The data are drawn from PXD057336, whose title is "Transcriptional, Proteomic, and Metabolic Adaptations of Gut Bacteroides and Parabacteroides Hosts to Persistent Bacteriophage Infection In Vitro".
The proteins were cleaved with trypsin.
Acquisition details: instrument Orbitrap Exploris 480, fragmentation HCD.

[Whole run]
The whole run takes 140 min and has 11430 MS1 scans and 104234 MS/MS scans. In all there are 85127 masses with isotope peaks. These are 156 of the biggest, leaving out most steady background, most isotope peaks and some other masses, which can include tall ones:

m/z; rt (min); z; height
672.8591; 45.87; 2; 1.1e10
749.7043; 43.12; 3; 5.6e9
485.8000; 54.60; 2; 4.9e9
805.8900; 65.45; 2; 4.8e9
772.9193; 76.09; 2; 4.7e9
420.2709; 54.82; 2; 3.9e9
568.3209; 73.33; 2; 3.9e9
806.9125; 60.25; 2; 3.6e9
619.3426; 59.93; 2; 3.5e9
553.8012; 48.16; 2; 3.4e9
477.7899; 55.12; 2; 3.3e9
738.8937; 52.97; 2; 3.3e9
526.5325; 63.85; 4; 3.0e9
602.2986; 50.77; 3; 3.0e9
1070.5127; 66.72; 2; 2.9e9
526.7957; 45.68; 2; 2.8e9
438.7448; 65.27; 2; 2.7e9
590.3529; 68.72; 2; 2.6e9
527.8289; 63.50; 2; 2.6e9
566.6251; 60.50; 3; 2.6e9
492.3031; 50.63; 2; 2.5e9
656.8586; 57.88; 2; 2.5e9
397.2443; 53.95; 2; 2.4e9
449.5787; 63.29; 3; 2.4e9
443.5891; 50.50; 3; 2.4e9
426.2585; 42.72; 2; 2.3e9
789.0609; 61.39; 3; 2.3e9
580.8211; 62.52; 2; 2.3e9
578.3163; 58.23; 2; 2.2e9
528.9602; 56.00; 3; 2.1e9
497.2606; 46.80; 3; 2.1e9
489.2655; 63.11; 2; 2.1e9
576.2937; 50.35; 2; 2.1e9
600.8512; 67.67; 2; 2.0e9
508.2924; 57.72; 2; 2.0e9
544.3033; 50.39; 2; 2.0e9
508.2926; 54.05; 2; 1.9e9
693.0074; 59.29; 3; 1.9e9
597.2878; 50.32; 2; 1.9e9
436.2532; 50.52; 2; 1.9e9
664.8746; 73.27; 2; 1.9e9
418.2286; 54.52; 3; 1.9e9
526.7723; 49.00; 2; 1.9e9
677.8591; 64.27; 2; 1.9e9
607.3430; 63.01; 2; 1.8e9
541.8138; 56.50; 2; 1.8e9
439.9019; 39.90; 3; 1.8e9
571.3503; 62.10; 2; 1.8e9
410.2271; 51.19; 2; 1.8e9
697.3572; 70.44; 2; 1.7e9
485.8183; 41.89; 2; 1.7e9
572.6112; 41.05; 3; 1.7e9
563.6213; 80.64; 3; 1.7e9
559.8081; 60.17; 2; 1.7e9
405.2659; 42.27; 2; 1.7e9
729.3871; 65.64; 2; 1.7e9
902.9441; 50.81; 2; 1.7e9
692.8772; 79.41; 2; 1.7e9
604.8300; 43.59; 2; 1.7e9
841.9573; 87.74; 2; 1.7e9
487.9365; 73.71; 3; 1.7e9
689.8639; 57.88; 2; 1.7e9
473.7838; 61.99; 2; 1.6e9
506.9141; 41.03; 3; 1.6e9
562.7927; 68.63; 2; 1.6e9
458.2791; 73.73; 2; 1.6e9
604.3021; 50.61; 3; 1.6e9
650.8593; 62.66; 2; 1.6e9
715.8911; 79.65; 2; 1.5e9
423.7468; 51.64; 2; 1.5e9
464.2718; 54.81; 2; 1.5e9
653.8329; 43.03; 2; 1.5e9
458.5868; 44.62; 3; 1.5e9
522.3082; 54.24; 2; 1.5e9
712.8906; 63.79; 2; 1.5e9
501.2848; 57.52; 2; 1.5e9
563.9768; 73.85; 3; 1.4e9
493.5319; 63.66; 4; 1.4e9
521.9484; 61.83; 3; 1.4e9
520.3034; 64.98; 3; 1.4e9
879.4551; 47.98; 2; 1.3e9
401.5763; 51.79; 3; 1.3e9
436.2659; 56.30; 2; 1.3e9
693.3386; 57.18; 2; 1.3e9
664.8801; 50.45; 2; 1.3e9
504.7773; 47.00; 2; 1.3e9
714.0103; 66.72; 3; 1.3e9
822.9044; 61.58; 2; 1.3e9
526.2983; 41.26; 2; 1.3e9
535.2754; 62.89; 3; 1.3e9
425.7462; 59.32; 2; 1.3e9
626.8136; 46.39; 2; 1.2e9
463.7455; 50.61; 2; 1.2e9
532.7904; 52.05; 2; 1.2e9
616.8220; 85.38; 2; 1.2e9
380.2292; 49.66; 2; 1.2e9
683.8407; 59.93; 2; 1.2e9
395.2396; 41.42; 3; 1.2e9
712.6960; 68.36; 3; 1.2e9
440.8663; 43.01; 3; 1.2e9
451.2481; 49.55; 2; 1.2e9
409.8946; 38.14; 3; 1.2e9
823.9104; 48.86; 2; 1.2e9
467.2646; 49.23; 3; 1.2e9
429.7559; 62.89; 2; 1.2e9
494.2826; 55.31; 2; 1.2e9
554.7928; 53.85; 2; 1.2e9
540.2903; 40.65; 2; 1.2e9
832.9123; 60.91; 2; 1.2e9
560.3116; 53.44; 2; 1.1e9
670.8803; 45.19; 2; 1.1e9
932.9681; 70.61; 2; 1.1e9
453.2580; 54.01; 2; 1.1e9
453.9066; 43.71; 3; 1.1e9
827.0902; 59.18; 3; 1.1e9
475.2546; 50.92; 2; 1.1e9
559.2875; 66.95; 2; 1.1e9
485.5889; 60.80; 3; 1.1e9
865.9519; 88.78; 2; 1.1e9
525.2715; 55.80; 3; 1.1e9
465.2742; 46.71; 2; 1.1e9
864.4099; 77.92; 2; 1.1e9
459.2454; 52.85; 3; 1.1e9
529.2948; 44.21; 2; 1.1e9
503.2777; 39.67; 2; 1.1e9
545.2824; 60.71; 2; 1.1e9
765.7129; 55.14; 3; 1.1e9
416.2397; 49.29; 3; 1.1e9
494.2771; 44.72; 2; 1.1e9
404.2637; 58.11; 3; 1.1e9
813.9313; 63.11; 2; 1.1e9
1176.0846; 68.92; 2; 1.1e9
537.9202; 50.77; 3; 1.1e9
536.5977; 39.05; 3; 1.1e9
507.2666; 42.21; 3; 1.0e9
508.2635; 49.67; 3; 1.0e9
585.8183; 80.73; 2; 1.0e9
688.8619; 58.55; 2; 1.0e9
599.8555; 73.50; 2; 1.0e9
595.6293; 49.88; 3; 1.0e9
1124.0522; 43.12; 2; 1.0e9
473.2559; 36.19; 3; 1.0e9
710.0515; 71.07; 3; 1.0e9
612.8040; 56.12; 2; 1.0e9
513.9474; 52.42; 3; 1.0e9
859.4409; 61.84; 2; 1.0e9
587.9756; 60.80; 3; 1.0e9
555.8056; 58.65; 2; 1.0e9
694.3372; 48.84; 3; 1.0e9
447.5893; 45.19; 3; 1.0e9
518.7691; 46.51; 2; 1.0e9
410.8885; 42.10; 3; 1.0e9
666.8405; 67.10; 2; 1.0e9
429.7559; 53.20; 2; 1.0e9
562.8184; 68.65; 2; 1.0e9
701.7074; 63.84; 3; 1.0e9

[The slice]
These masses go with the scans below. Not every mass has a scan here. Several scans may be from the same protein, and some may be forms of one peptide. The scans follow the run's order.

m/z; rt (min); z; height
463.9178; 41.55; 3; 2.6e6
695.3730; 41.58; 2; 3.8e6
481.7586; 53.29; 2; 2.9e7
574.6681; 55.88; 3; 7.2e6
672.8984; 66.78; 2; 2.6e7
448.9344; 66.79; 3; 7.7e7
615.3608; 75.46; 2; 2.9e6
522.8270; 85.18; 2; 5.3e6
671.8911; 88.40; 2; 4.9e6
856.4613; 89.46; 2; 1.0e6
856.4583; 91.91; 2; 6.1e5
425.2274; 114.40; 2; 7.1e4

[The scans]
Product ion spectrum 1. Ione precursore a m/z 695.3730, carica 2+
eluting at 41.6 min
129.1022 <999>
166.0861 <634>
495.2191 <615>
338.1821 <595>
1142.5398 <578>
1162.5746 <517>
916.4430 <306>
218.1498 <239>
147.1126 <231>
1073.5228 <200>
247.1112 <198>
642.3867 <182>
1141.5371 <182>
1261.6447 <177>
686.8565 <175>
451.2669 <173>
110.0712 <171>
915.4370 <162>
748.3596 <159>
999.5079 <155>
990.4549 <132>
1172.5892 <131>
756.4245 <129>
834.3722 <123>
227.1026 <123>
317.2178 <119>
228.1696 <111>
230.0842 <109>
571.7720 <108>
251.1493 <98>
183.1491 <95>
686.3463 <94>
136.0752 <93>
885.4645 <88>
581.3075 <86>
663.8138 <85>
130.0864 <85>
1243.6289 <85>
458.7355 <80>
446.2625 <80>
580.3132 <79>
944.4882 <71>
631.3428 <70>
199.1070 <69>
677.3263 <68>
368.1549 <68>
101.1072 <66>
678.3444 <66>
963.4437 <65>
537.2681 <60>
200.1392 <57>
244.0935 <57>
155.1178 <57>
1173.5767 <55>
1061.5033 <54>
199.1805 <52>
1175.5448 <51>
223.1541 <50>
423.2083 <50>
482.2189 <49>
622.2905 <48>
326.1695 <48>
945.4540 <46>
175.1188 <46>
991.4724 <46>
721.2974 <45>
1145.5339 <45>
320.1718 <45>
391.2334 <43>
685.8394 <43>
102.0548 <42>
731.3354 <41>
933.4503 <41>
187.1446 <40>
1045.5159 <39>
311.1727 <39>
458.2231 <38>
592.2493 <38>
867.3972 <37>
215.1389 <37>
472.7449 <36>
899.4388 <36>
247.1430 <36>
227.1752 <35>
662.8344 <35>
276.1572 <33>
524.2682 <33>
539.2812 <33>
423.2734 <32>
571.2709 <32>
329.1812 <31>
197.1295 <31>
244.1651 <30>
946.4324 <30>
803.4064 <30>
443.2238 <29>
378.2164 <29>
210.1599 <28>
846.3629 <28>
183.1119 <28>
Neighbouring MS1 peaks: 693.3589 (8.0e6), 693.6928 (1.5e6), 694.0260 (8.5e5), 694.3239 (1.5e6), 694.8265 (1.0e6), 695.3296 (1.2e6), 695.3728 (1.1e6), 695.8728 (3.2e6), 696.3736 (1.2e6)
Interpretation: KVYNENPVEVAK
Confidence: confident
Next best: none found
Protein: 1-(5-phosphoribosyl)-5-[(5-phosphoribosylamino)methylideneamino] imidazole-4-carboxamide isomerase (hisA, A0A6N2UQN3, Bacteroides intestinalis)
Assignments: a1 101.11; Imm-E 102.05; y1-H2O 129.10; y1-NH3 130.09; Imm-Y 136.08; y1 147.11; y2-H2O 200.14; b2-H2O 210.16; y2 218.15; b2 228.17; NPV internal 311.17; y3 317.22; PVE internal 326.17; b3 391.23; b7^2+ 423.21; y4 446.26; b8^2+ 472.74; b9^2+ 537.27; y6 642.39; precursor-NH3^2+ 686.86; b6-NH3 731.34; b6 748.36; y7 756.42; y8 885.46; b8 944.49; y9 999.51; b9 1073.52; y10-NH3 1145.53; y10 1162.57; b10 1172.59; b11 1243.63; y11 1261.64

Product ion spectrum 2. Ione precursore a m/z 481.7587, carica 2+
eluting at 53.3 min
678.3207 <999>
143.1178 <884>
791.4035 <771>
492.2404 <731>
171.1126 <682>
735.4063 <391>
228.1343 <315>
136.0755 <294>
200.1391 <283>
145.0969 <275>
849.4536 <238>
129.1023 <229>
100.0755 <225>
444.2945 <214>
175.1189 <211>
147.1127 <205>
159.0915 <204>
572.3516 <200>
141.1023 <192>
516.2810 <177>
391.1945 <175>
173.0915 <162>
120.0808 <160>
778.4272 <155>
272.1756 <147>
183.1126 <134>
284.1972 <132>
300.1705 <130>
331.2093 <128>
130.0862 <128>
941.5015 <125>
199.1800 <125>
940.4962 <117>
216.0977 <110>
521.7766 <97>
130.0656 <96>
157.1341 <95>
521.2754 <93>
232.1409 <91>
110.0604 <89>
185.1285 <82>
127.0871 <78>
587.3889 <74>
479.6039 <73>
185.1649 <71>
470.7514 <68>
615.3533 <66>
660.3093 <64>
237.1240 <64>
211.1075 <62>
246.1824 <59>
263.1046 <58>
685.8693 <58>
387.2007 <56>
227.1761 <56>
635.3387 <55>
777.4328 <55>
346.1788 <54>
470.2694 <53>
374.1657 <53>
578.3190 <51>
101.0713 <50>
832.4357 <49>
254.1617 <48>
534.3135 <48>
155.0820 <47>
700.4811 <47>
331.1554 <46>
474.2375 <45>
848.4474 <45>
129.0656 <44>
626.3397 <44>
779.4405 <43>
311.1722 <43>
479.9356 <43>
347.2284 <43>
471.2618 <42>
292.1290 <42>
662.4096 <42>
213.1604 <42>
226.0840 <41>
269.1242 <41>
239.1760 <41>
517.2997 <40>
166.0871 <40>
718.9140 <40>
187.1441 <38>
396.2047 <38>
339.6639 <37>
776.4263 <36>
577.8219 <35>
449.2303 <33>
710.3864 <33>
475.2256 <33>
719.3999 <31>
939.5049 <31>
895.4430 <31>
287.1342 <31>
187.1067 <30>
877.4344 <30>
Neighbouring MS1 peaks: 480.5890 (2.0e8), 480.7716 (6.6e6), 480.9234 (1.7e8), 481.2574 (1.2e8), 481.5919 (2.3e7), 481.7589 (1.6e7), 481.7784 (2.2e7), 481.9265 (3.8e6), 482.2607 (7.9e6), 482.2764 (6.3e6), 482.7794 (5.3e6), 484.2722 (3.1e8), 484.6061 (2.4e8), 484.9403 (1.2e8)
Interpretation: AVLWTSER with an M+1 precursor
Confidence: confident
Next best: none found
Protein: Fibrobacter succinogenes major paralogous domain-containing protein (DWX27_07370, A0A412PB09, Bacteroides intestinalis)
Assignments: a2 143.12; Imm-W 159.09; b2 171.11; y1 175.12; b3 284.20; y2-NH3 287.13; y5^2+ 339.66; y3-NH3 374.17; y6-H2O^2+ 387.20; y3 391.19; y6^2+ 396.20; y4 492.24; y5-H2O 660.31; y5 678.32; y6 791.40

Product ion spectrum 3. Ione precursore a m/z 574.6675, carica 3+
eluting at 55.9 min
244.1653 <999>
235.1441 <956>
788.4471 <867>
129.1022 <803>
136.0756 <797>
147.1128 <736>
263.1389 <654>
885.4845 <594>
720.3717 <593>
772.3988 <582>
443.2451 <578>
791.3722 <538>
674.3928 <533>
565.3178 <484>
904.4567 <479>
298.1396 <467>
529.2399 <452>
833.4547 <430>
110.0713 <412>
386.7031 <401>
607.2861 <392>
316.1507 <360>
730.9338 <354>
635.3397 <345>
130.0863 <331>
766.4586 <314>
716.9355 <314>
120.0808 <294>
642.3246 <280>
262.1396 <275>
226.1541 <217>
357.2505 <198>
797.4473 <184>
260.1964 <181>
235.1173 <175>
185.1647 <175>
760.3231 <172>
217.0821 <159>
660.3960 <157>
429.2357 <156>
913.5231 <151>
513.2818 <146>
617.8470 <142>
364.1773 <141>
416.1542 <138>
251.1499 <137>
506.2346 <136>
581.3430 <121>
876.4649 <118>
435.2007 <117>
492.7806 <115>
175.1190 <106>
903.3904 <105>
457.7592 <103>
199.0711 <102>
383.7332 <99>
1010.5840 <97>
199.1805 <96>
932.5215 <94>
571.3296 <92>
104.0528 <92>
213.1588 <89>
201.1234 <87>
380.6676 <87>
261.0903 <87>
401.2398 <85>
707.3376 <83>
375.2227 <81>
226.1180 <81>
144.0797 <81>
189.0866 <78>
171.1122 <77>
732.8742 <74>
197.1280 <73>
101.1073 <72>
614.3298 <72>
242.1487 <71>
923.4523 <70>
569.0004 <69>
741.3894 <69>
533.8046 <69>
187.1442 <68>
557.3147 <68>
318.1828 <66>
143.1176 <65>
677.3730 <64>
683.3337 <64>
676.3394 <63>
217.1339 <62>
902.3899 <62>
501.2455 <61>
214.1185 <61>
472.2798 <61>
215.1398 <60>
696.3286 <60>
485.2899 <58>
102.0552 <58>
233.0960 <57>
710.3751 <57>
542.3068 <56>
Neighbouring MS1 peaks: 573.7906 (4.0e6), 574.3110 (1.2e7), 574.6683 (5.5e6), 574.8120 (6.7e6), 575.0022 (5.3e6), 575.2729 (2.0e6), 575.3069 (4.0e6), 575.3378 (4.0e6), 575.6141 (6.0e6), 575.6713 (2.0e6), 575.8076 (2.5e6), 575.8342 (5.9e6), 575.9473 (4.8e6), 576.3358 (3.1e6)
Interpretation: IVRPDESIRPALIDK
Confidence: confident
Next best: none found
Protein: Nicotinate-nucleotide--dimethylbenzimidazole phosphoribosyltransferase (cobT, A0A6N2U960, Bacteroides intestinalis)
Assignments: Imm-K 101.11; Imm-E 102.06; y1-H2O 129.10; y1-NH3 130.09; y1 147.11; a2 185.16; b2 213.16; y2 262.14; y3 375.22; b9^2+ 533.80; precursor-NH3^3+ 569.00; y10^2+ 571.33; b5 581.34; b11^2+ 617.85; b12^2+ 674.39; y12^2+ 677.37; b6 710.38; b13^2+ 730.93; b14^2+ 788.45
Likely also present: DTVILTAGC[Carbamidomethyl]AK/2 at m/z 574.81, with b2 217.08; b3 316.15; b4 429.24; y4 435.20; y6 607.29; y7 720.37; y8 833.45; y9 932.52

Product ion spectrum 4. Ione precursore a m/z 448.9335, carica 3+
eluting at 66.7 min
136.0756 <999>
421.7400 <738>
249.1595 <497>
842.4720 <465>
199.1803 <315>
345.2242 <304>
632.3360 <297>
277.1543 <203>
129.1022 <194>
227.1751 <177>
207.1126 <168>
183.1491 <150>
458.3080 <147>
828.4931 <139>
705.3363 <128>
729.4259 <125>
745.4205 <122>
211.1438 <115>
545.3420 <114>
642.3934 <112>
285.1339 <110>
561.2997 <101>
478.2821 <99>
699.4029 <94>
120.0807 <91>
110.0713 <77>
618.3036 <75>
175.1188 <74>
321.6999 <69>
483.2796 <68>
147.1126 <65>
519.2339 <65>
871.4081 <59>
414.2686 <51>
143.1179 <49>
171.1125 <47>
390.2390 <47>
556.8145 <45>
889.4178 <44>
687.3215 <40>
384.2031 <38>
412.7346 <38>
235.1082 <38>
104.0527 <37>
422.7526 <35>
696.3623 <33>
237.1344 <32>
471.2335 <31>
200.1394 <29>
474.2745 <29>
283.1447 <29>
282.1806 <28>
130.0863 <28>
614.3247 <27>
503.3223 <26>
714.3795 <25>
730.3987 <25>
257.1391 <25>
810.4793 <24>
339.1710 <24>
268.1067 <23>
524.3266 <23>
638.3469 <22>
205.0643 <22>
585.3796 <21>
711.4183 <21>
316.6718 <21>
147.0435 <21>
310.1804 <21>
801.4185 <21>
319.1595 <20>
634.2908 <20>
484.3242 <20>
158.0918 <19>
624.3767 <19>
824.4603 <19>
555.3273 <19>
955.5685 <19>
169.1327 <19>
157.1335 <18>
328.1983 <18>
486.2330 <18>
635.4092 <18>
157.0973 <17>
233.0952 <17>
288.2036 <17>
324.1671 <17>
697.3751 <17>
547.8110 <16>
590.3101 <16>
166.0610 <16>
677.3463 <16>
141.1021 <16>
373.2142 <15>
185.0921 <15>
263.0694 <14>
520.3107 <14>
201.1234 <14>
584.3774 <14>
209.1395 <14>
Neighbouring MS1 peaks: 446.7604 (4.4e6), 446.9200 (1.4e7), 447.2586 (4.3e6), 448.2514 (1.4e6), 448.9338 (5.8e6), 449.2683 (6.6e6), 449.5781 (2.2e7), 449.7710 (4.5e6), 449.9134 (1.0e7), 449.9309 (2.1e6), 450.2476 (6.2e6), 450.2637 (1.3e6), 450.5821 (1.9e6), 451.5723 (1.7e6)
Interpretation: YLIIPLAGGKGDK
Confidence: confident
Next best: none found
Protein: Fibrobacter succinogenes major paralogous domain-containing protein (DWX27_07370, A0A412PB09, Bacteroides intestinalis)
Assignments: y1-H2O 129.10; y1-NH3 130.09; Imm-Y 136.08; y1 147.11; IP-CO internal 183.15; LI-CO internal 199.18; IP internal 211.14; LI internal 227.18; a2 249.16; b2 277.15; PLA internal 282.18; y7^2+ 316.67; y3 319.16; y8^2+ 373.21; b3 390.24; y9-H2O^2+ 412.73; y9^2+ 421.74; y10^2+ 478.28; b4 503.32; y6 561.30; y7-H2O 614.32; y7 632.34; y8 745.42; y9-H2O 824.46; y9 842.47
Likely also present: AYFHVSPSIGIR/3 at m/z 449.58, with y1 175.12; b2 235.11; y2 288.20; y3 345.22; y4 458.31; b4 519.23; y5 545.34; b5 618.30; y6 642.39; b6 705.34; y7 729.43; y8 828.49; b8 889.42

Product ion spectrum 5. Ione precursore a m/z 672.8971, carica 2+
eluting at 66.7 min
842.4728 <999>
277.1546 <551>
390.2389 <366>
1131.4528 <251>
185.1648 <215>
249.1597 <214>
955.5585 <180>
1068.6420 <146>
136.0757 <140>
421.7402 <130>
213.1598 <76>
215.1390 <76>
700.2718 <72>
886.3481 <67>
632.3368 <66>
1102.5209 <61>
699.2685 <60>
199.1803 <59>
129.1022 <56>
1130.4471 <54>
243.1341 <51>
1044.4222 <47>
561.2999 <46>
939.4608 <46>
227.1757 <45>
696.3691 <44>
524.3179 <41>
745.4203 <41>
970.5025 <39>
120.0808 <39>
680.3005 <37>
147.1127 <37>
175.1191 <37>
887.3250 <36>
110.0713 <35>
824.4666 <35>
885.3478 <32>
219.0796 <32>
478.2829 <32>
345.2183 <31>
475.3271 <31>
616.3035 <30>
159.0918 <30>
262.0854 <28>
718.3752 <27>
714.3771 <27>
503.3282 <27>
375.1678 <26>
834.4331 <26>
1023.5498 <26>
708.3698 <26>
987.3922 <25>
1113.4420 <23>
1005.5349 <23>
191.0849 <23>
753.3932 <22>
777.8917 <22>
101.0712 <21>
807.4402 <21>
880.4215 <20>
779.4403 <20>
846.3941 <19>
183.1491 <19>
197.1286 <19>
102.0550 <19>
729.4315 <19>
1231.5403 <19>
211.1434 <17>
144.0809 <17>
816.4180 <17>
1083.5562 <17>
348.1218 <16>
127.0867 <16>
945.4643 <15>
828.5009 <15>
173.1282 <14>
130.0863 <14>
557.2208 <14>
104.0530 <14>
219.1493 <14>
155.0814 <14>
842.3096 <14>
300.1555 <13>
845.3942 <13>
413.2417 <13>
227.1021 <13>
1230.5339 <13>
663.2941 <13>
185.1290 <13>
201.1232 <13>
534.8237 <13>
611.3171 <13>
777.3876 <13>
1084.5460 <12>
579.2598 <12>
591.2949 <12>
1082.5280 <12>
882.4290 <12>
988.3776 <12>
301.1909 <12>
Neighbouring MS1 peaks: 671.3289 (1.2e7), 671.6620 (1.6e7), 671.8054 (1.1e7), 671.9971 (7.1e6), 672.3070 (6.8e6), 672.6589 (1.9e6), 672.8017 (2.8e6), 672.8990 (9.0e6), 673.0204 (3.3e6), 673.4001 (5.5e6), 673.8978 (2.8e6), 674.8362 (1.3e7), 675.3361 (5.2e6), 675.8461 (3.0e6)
Same neutral mass as scan 4, in a different charge state and at about the same time. Shared peaks include that scan's b4, y1, y6, y7, y8, y9, y9^2+ and y10^2+.
Interpretation: YLIIPLAGGKGDK
Confidence: confident
Next best: none found
Protein: Fibrobacter succinogenes major paralogous domain-containing protein (DWX27_07370, A0A412PB09, Bacteroides intestinalis)
Assignments: y1-H2O 129.10; y1-NH3 130.09; Imm-Y 136.08; y1 147.11; IP-CO internal 183.15; LA internal 185.13; LI-CO internal 199.18; IP internal 211.14; LI internal 227.18; a2 249.16; b2 277.15; b3 390.24; y9^2+ 421.74; a4 475.33; y10^2+ 478.28; b4 503.33; PLAGGK internal 524.32; y11^2+ 534.82; y6 561.30; y7 632.34; y8 745.42; y9-H2O 824.47; y9 842.47; y10 955.56; y11 1068.64
Likely also present: ELTSRPLPEITVTQEM[Oxidation]R/3 at m/z 672.69, with y1 175.12; b2 243.13; y4 579.26; y5 680.30; y7 880.42; b9 1023.55

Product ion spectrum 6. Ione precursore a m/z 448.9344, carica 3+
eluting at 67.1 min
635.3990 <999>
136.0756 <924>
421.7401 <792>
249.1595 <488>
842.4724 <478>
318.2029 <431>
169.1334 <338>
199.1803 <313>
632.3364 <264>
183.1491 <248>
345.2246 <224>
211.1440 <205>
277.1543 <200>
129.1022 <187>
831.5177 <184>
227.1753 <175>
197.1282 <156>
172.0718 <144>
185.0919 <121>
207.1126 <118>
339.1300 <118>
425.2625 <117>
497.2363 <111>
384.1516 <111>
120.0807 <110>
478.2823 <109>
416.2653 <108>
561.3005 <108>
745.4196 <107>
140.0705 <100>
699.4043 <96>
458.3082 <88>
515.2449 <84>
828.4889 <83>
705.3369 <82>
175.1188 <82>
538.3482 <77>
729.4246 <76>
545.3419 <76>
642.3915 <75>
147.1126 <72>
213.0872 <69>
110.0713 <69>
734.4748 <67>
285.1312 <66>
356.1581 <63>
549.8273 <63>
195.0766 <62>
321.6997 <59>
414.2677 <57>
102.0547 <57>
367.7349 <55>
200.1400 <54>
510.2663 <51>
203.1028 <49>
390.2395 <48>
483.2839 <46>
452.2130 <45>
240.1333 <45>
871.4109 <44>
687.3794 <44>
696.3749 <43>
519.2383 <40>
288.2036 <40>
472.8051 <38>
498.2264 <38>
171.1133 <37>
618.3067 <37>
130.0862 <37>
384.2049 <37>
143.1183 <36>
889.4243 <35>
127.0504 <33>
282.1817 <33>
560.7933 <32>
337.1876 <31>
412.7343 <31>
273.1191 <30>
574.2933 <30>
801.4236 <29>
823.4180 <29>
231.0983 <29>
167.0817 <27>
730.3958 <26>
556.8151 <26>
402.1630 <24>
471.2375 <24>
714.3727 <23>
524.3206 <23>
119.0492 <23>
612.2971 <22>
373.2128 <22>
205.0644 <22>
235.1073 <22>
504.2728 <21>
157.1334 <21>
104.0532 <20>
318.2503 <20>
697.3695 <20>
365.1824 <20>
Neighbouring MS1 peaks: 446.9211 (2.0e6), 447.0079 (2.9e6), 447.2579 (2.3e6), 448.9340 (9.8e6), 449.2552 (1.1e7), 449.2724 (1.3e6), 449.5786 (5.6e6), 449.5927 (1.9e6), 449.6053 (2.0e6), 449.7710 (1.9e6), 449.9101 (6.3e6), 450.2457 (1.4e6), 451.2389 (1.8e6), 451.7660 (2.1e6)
The same neutral mass as scan 5, in a different charge state and at about the same time. The peaks in common include scan 5's b3, y1, y6, y7, y8, y9, y9^2+ and y10^2+.
Interpretation: YLIIPLAGGKGDK
Confidence: confident
Next best: none found
Protein: Fibrobacter succinogenes major paralogous domain-containing protein (DWX27_07370, A0A412PB09, Bacteroides intestinalis)
Assignments: y1-H2O 129.10; y1-NH3 130.09; Imm-Y 136.08; y1 147.11; a2 249.16; b2 277.15; PLA internal 282.18; y8^2+ 373.21; b3 390.24; y9-H2O^2+ 412.73; y9^2+ 421.74; y10^2+ 478.28; y5 504.27; PLAGGK internal 524.32; y6 561.30; y7 632.34; y8 745.42; y9 842.47
Likely also present: AYFHVSPSIGIR/3 at m/z 449.58, with y1 175.12; b2 235.11; y2 288.20; y3 345.22; y4 458.31; b4 519.24; y5 545.34; b5 618.31; y6 642.39; b6 705.34; y7 729.42; y8 828.49; b8 889.42

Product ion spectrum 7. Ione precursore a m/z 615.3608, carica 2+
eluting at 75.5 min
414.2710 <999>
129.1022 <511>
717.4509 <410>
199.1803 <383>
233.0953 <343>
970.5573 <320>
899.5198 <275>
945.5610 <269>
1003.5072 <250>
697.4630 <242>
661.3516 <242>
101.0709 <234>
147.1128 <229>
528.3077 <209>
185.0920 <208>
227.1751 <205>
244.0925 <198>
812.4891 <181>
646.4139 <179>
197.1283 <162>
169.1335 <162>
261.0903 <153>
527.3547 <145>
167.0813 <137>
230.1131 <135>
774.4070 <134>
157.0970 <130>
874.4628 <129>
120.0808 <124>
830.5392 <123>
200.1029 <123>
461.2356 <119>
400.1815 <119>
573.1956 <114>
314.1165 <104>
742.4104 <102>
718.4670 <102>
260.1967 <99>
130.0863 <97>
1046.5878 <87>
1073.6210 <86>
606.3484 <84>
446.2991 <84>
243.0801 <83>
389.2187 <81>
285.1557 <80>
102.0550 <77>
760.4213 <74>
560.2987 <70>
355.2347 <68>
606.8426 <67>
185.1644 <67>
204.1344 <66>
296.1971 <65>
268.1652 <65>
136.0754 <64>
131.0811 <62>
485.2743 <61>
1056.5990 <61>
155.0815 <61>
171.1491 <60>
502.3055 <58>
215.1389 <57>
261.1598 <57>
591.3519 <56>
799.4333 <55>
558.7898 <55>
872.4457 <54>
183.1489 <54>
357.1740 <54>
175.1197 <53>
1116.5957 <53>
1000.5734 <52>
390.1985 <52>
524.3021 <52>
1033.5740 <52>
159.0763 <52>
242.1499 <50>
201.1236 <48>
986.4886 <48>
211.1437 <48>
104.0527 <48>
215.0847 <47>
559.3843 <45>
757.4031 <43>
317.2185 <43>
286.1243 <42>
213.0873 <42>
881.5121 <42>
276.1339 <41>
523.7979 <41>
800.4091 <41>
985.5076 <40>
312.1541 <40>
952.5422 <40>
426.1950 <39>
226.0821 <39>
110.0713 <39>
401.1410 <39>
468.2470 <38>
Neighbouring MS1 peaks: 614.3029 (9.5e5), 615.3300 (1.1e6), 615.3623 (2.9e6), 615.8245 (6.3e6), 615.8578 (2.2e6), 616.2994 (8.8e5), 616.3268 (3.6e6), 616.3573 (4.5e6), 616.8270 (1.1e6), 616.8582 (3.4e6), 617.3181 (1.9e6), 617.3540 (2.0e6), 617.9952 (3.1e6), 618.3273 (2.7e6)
Interpretation: GVQDIASISVIK
Confidence: confident
Next best: none found
Protein: DUF4934 domain-containing protein (BILFYP9_04900, A0A6N2XHS4, Bacteroides intestinalis)
Assignments: Imm-Q 101.07; a2 129.10; y1-NH3 130.09; y1 147.11; b2 157.10; y2 260.20; b3 285.16; QDI internal 357.17; b4 400.18; y4 446.30; y10-H2O^2+ 528.31; y5 559.38; precursor-H2O^2+ 606.35; precursor-NH3^2+ 606.84; y6 646.41; y7 717.45; y8 830.54; y9 945.56; y10-NH3 1056.60; y10 1073.62
Likely also present: EMASNGLIPGIK/2 at m/z 615.33, with b2 261.09; y3 317.22; y4 414.27; y5 527.35; y7 697.46

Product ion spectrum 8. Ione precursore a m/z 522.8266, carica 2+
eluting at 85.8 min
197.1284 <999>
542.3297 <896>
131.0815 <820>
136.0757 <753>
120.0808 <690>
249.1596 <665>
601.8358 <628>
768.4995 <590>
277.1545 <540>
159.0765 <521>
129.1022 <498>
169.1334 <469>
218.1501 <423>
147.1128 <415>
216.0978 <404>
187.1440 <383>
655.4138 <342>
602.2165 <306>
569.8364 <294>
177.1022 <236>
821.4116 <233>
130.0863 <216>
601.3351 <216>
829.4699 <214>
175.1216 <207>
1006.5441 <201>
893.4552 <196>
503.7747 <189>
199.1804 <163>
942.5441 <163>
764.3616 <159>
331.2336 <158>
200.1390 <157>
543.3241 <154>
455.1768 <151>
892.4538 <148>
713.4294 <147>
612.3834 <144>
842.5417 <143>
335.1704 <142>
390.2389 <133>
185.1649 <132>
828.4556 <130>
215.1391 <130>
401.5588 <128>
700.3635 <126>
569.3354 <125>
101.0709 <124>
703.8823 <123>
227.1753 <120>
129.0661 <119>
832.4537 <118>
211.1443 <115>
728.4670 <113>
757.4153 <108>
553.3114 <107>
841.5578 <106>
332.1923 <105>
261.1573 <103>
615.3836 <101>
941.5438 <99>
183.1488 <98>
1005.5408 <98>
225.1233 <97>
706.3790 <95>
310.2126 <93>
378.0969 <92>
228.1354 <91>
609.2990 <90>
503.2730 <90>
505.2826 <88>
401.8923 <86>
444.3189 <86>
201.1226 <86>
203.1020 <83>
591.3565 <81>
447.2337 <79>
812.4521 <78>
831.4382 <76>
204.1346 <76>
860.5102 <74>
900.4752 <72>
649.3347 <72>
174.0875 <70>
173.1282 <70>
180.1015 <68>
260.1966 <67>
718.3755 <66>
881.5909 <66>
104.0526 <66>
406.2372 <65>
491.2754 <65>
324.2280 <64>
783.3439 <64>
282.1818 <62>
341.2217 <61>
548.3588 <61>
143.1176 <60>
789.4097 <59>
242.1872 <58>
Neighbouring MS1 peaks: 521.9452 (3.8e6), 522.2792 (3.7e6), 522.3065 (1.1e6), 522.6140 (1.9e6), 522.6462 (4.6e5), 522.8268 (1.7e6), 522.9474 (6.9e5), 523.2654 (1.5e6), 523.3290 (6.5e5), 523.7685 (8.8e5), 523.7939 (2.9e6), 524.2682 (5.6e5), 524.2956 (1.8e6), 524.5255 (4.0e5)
Compared with scan 4, this peptide measures about 300.14 Da lighter. Recurring here: that scan's b2, b3 and y1. Shifted by that mass: scan 4's y6 to 261.16 (y3 here), y7 to 332.19 (y4 here), y9 to 542.33 (y6 here).
Interpretation: YLIIPLAGGK
Confidence: confident
Next best: none found
Protein: Fibrobacter succinogenes major paralogous domain-containing protein (DWX27_07370, A0A412PB09, Bacteroides intestinalis)
Assignments: y1-H2O 129.10; y1-NH3 130.09; Imm-Y 136.08; y1 147.11; y2 204.13; a2 249.16; y3 261.16; b2 277.15; PLA internal 282.18; IIP internal 324.23; y4 332.19; b3 390.24; y6 542.33; y7 655.41; y8 768.50
Likely also present: SAGFPVIKDLM[Oxidation]VDR/3 at m/z 521.94, with b2 159.08; b3 216.10; y5 649.33; y6 764.36; y7 892.45; y8 1005.54

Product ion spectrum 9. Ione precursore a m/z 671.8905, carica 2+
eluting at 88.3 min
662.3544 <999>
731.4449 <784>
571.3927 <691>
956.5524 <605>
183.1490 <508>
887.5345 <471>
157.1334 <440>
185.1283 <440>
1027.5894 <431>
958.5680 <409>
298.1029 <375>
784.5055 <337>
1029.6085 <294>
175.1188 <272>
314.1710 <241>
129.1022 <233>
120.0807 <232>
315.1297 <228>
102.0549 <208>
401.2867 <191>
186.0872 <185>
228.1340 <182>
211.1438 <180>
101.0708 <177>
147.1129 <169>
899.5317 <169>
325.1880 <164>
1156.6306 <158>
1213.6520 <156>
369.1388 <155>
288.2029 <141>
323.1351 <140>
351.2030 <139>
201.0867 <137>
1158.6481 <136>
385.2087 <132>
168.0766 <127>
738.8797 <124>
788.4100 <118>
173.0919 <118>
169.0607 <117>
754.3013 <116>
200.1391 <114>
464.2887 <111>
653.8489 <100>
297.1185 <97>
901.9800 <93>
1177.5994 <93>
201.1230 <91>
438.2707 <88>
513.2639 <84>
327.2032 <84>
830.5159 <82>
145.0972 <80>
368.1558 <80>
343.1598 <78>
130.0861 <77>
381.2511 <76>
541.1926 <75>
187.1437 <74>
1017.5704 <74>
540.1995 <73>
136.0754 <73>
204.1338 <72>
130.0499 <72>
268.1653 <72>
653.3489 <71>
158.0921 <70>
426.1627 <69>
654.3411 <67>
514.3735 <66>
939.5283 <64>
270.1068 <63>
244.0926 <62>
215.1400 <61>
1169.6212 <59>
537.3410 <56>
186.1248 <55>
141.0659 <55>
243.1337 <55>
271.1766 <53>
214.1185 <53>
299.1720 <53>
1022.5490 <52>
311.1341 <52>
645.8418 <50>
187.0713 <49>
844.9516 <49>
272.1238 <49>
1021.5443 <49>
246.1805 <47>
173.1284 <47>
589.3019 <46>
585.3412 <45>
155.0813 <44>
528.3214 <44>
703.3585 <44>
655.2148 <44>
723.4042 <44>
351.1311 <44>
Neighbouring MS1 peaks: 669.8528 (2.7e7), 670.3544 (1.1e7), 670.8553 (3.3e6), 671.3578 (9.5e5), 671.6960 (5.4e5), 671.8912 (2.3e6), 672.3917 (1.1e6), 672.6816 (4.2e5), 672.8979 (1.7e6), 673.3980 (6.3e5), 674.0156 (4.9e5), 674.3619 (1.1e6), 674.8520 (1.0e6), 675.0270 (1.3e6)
Interpretation: ALEAAGVPAVIFGK
Confidence: confident
Next best: none found
Protein: 1-(5-phosphoribosyl)-5-[(5-phosphoribosylamino)methylideneamino] imidazole-4-carboxamide isomerase (hisA, A0A6N2UQN3, Bacteroides intestinalis)
Assignments: Imm-E 102.05; Imm-F 120.08; y1-H2O 129.10; y1-NH3 130.09; y1 147.11; a2 157.13; b2 185.13; y2-H2O 186.12; y2 204.13; AGV internal 228.13; VPA internal 268.17; EAA internal 272.12; AAGV internal 299.17; b3 314.17; AGVP internal 325.19; y3 351.20; PAVI internal 381.25; b4 385.21; y4 464.29; b6 513.26; PAVIF internal 528.32; PAVIFG internal 585.34; y7 731.44; y8 830.52; y9 887.53; y10 958.57; y11 1029.61; y12 1158.65

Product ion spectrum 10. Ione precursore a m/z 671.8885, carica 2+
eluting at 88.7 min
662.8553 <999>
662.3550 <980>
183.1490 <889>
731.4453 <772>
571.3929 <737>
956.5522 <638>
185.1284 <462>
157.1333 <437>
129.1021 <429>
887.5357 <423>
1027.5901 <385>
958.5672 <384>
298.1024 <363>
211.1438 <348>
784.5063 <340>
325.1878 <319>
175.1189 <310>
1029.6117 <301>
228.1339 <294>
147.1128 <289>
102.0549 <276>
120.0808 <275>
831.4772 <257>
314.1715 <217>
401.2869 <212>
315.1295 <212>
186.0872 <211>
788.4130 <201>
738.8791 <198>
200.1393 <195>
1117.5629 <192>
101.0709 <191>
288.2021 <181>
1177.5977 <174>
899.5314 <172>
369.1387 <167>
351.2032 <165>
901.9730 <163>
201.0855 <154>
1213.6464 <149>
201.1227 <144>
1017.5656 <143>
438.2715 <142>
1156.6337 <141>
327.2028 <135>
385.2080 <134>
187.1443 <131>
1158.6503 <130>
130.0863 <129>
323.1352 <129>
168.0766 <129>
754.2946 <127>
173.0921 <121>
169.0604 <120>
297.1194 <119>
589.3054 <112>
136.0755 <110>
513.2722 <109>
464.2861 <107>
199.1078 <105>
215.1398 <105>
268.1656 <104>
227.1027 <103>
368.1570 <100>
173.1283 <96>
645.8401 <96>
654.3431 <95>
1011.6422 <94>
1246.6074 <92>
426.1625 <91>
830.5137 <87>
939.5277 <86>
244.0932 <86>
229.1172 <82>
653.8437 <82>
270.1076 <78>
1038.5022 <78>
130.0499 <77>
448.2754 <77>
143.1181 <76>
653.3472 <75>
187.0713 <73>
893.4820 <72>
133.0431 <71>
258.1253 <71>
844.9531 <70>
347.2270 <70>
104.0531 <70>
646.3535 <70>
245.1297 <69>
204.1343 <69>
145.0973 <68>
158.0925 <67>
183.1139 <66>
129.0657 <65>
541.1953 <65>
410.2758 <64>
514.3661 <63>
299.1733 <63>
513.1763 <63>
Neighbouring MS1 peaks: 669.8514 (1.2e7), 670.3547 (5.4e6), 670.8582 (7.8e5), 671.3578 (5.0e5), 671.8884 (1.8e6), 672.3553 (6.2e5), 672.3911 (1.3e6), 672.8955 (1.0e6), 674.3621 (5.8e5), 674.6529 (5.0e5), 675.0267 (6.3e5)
Same precursor as scan 9 and at about the same time. The peaks in common include scan 9's y3, y4, y7, y8, y9, y10, y11 and y12.
Interpretation: ALEAAGVPAVIFGK
Confidence: confident
Next best: none found
Protein: 1-(5-phosphoribosyl)-5-[(5-phosphoribosylamino)methylideneamino] imidazole-4-carboxamide isomerase (hisA, A0A6N2UQN3, Bacteroides intestinalis)
Assignments: Imm-E 102.05; Imm-F 120.08; y1-H2O 129.10; y1-NH3 130.09; y1 147.11; a2 157.13; b2 185.13; y2 204.13; AGV internal 228.13; VPA internal 268.17; AAGV internal 299.17; b3 314.17; AGVP internal 325.19; y3 351.20; b4 385.21; y4 464.29; b6 513.27; y7 731.45; y8 830.51; y9 887.54; y10 958.57; y11 1029.61; y12 1158.65

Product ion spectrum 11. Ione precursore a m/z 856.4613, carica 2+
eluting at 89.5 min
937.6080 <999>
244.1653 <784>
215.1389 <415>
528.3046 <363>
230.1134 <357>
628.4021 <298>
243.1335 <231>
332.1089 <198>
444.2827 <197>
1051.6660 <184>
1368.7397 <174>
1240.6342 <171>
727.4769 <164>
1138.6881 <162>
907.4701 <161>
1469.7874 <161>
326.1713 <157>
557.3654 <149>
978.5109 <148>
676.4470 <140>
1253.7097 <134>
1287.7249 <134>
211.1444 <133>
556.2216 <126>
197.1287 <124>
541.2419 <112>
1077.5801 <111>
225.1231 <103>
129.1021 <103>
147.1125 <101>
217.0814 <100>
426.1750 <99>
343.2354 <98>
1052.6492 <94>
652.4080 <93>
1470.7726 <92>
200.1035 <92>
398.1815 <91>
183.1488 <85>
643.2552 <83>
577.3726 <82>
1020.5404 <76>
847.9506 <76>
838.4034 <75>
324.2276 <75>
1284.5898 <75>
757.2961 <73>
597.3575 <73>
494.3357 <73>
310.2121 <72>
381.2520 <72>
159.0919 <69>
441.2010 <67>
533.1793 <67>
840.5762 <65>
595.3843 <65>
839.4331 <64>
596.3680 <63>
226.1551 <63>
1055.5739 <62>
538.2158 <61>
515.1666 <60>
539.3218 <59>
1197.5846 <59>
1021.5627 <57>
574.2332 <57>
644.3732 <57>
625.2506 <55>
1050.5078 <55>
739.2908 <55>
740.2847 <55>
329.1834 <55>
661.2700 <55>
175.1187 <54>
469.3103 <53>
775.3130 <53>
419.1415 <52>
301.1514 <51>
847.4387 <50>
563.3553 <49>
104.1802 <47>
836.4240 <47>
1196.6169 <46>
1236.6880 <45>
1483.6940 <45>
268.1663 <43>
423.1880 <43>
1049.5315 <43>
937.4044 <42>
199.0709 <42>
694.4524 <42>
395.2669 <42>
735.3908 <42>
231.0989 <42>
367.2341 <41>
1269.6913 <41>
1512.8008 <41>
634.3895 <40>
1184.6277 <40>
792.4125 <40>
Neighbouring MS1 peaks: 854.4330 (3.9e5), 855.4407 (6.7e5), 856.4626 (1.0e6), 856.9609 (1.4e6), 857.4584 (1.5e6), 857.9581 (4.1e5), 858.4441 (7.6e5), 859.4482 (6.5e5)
Interpretation: ELTDDSNPIVAITVPK
Confidence: confident
Next best: none found
Protein: DUF4934 domain-containing protein (BILFYP9_04900, A0A6N2XHS4, Bacteroides intestinalis)
Assignments: y1-H2O 129.10; y1 147.11; PI-CO internal 183.15; VP internal 197.13; TD-H2O internal 199.07; PI internal 211.14; a2 215.14; TD internal 217.08; b2-H2O 225.12; y2-H2O 226.16; b2 243.13; y2 244.17; PIV internal 310.21; b3-H2O 326.17; TDD internal 332.11; y3 343.24; PIVA internal 381.25; TDDS internal 419.14; b4-H2O 441.20; y4 444.28; y9^2+ 469.31; PIVAI internal 494.34; b5-H2O 556.22; y5 557.37; b5 574.23; PIVAIT internal 595.38; y6 628.40; b6-H2O 643.26; b6 661.27; y7 727.48; y14^2+ 735.39; b7-H2O 757.30; b7 775.31; precursor-NH3^2+ 847.95; y9 937.61; y10 1051.67; y11 1138.69; y12-NH3 1236.69; y12 1253.71; y13 1368.74; y14 1469.79
Likely also present: AQTGIGYLAQEASVFR/2 at m/z 855.94, with y1 175.12; b2 200.10; b3 301.15; y7 836.42; y8 907.47; y11 1240.63

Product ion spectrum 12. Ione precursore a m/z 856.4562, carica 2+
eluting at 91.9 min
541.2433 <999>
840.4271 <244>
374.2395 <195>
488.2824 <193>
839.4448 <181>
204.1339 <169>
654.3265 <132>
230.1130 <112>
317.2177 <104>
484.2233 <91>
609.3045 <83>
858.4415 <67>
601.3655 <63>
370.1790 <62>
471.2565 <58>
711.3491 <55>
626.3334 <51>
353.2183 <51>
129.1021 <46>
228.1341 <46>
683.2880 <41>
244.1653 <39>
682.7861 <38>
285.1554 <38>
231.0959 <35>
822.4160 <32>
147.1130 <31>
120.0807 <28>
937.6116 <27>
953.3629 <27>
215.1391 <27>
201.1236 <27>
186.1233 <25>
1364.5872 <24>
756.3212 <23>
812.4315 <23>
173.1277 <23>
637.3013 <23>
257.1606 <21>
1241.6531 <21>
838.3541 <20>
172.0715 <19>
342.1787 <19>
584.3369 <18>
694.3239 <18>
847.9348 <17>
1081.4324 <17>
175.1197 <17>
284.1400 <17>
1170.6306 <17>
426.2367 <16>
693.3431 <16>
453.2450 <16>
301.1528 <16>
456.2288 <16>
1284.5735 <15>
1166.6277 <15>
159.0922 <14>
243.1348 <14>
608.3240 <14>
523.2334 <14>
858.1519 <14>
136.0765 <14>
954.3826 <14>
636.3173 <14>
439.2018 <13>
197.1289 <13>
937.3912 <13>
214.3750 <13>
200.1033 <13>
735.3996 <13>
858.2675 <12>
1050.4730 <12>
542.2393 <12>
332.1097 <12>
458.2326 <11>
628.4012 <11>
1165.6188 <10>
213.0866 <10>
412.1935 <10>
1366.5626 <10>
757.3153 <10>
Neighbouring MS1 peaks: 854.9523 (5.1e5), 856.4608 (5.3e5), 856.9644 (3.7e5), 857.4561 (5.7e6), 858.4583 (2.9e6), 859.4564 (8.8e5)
Same precursor as scan 11, but 2 min later. Recurring here: scan 11's b2, y1, y2, y6, y9 and y14^2+.
Interpretation: ELTDDSNPIVAITVPK
Confidence: fairly confident
Next best: none found
Protein: DUF4934 domain-containing protein (BILFYP9_04900, A0A6N2XHS4, Bacteroides intestinalis)
Assignments: y1-H2O 129.10; y1 147.11; a2 215.14; b2 243.13; y2 244.17; y6 628.40; y14^2+ 735.40; y9 937.61

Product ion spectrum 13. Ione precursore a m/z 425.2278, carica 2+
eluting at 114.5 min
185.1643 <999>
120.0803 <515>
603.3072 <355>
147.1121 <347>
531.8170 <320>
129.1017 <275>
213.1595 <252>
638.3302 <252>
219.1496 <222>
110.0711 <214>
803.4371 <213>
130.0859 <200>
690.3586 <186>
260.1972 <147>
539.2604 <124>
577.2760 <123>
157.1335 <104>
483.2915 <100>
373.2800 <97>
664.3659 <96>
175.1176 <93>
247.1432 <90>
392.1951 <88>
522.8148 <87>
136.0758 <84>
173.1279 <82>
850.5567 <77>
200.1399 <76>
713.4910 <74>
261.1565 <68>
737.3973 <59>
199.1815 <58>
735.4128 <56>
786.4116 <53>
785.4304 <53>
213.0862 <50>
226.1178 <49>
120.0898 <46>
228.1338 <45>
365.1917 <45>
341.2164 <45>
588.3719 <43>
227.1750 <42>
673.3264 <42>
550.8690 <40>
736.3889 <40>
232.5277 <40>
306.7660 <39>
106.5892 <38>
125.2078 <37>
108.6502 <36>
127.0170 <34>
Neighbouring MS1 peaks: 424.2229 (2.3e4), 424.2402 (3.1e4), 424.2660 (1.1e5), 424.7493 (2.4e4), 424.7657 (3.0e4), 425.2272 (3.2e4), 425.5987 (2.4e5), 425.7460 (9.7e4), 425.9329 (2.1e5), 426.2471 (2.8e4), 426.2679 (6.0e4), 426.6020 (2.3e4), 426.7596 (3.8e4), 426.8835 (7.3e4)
Interpretation: unassigned

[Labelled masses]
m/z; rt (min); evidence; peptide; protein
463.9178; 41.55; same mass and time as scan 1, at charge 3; KVYNENPVEVAK; hisA
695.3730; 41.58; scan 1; KVYNENPVEVAK; hisA
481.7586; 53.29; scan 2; AVLWTSER with an M+1 precursor; Fibrobacter succinogenes major paralogous domain-containing protein (A0A412PB09)
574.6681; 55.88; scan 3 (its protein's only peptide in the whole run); IVRPDESIRPALIDK; cobT (rests on one peptide)
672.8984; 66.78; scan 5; YLIIPLAGGKGDK; Fibrobacter succinogenes major paralogous domain-containing protein (A0A412PB09)
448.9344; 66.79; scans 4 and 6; YLIIPLAGGKGDK; Fibrobacter succinogenes major paralogous domain-containing protein (A0A412PB09)
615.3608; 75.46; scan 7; GVQDIASISVIK; DUF4934 domain-containing protein (A0A6N2XHS4)
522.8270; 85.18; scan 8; YLIIPLAGGK; Fibrobacter succinogenes major paralogous domain-containing protein (A0A412PB09)
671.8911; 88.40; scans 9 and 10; ALEAAGVPAVIFGK; hisA
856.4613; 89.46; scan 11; ELTDDSNPIVAITVPK; DUF4934 domain-containing protein (A0A6N2XHS4)
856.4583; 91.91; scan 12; ELTDDSNPIVAITVPK; DUF4934 domain-containing protein (A0A6N2XHS4)
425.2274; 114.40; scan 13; unassigned; -

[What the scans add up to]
- Scans 1, 9 and 10: 2 peptides of 1-(5-phosphoribosyl)-5-[(5-phosphoribosylamino)methylideneamino] imidazole-4-carboxamide isomerase (hisA, A0A6N2UQN3, Bacteroides intestinalis). These scans cover residues 27-38 and 210-223 of its 242 residues.
- Scans 2, 4, 5, 6 and 8: 3 peptides of Fibrobacter succinogenes major paralogous domain-containing protein (DWX27_07370, A0A412PB09, Bacteroides intestinalis). These scans cover residues 556-568 and 580-587 of its 628 residues.
- Scans 7, 11 and 12: 2 peptides of DUF4934 domain-containing protein (BILFYP9_04900, A0A6N2XHS4, Bacteroides intestinalis). These scans cover residues 206-217 and 394-409 of its 409 residues.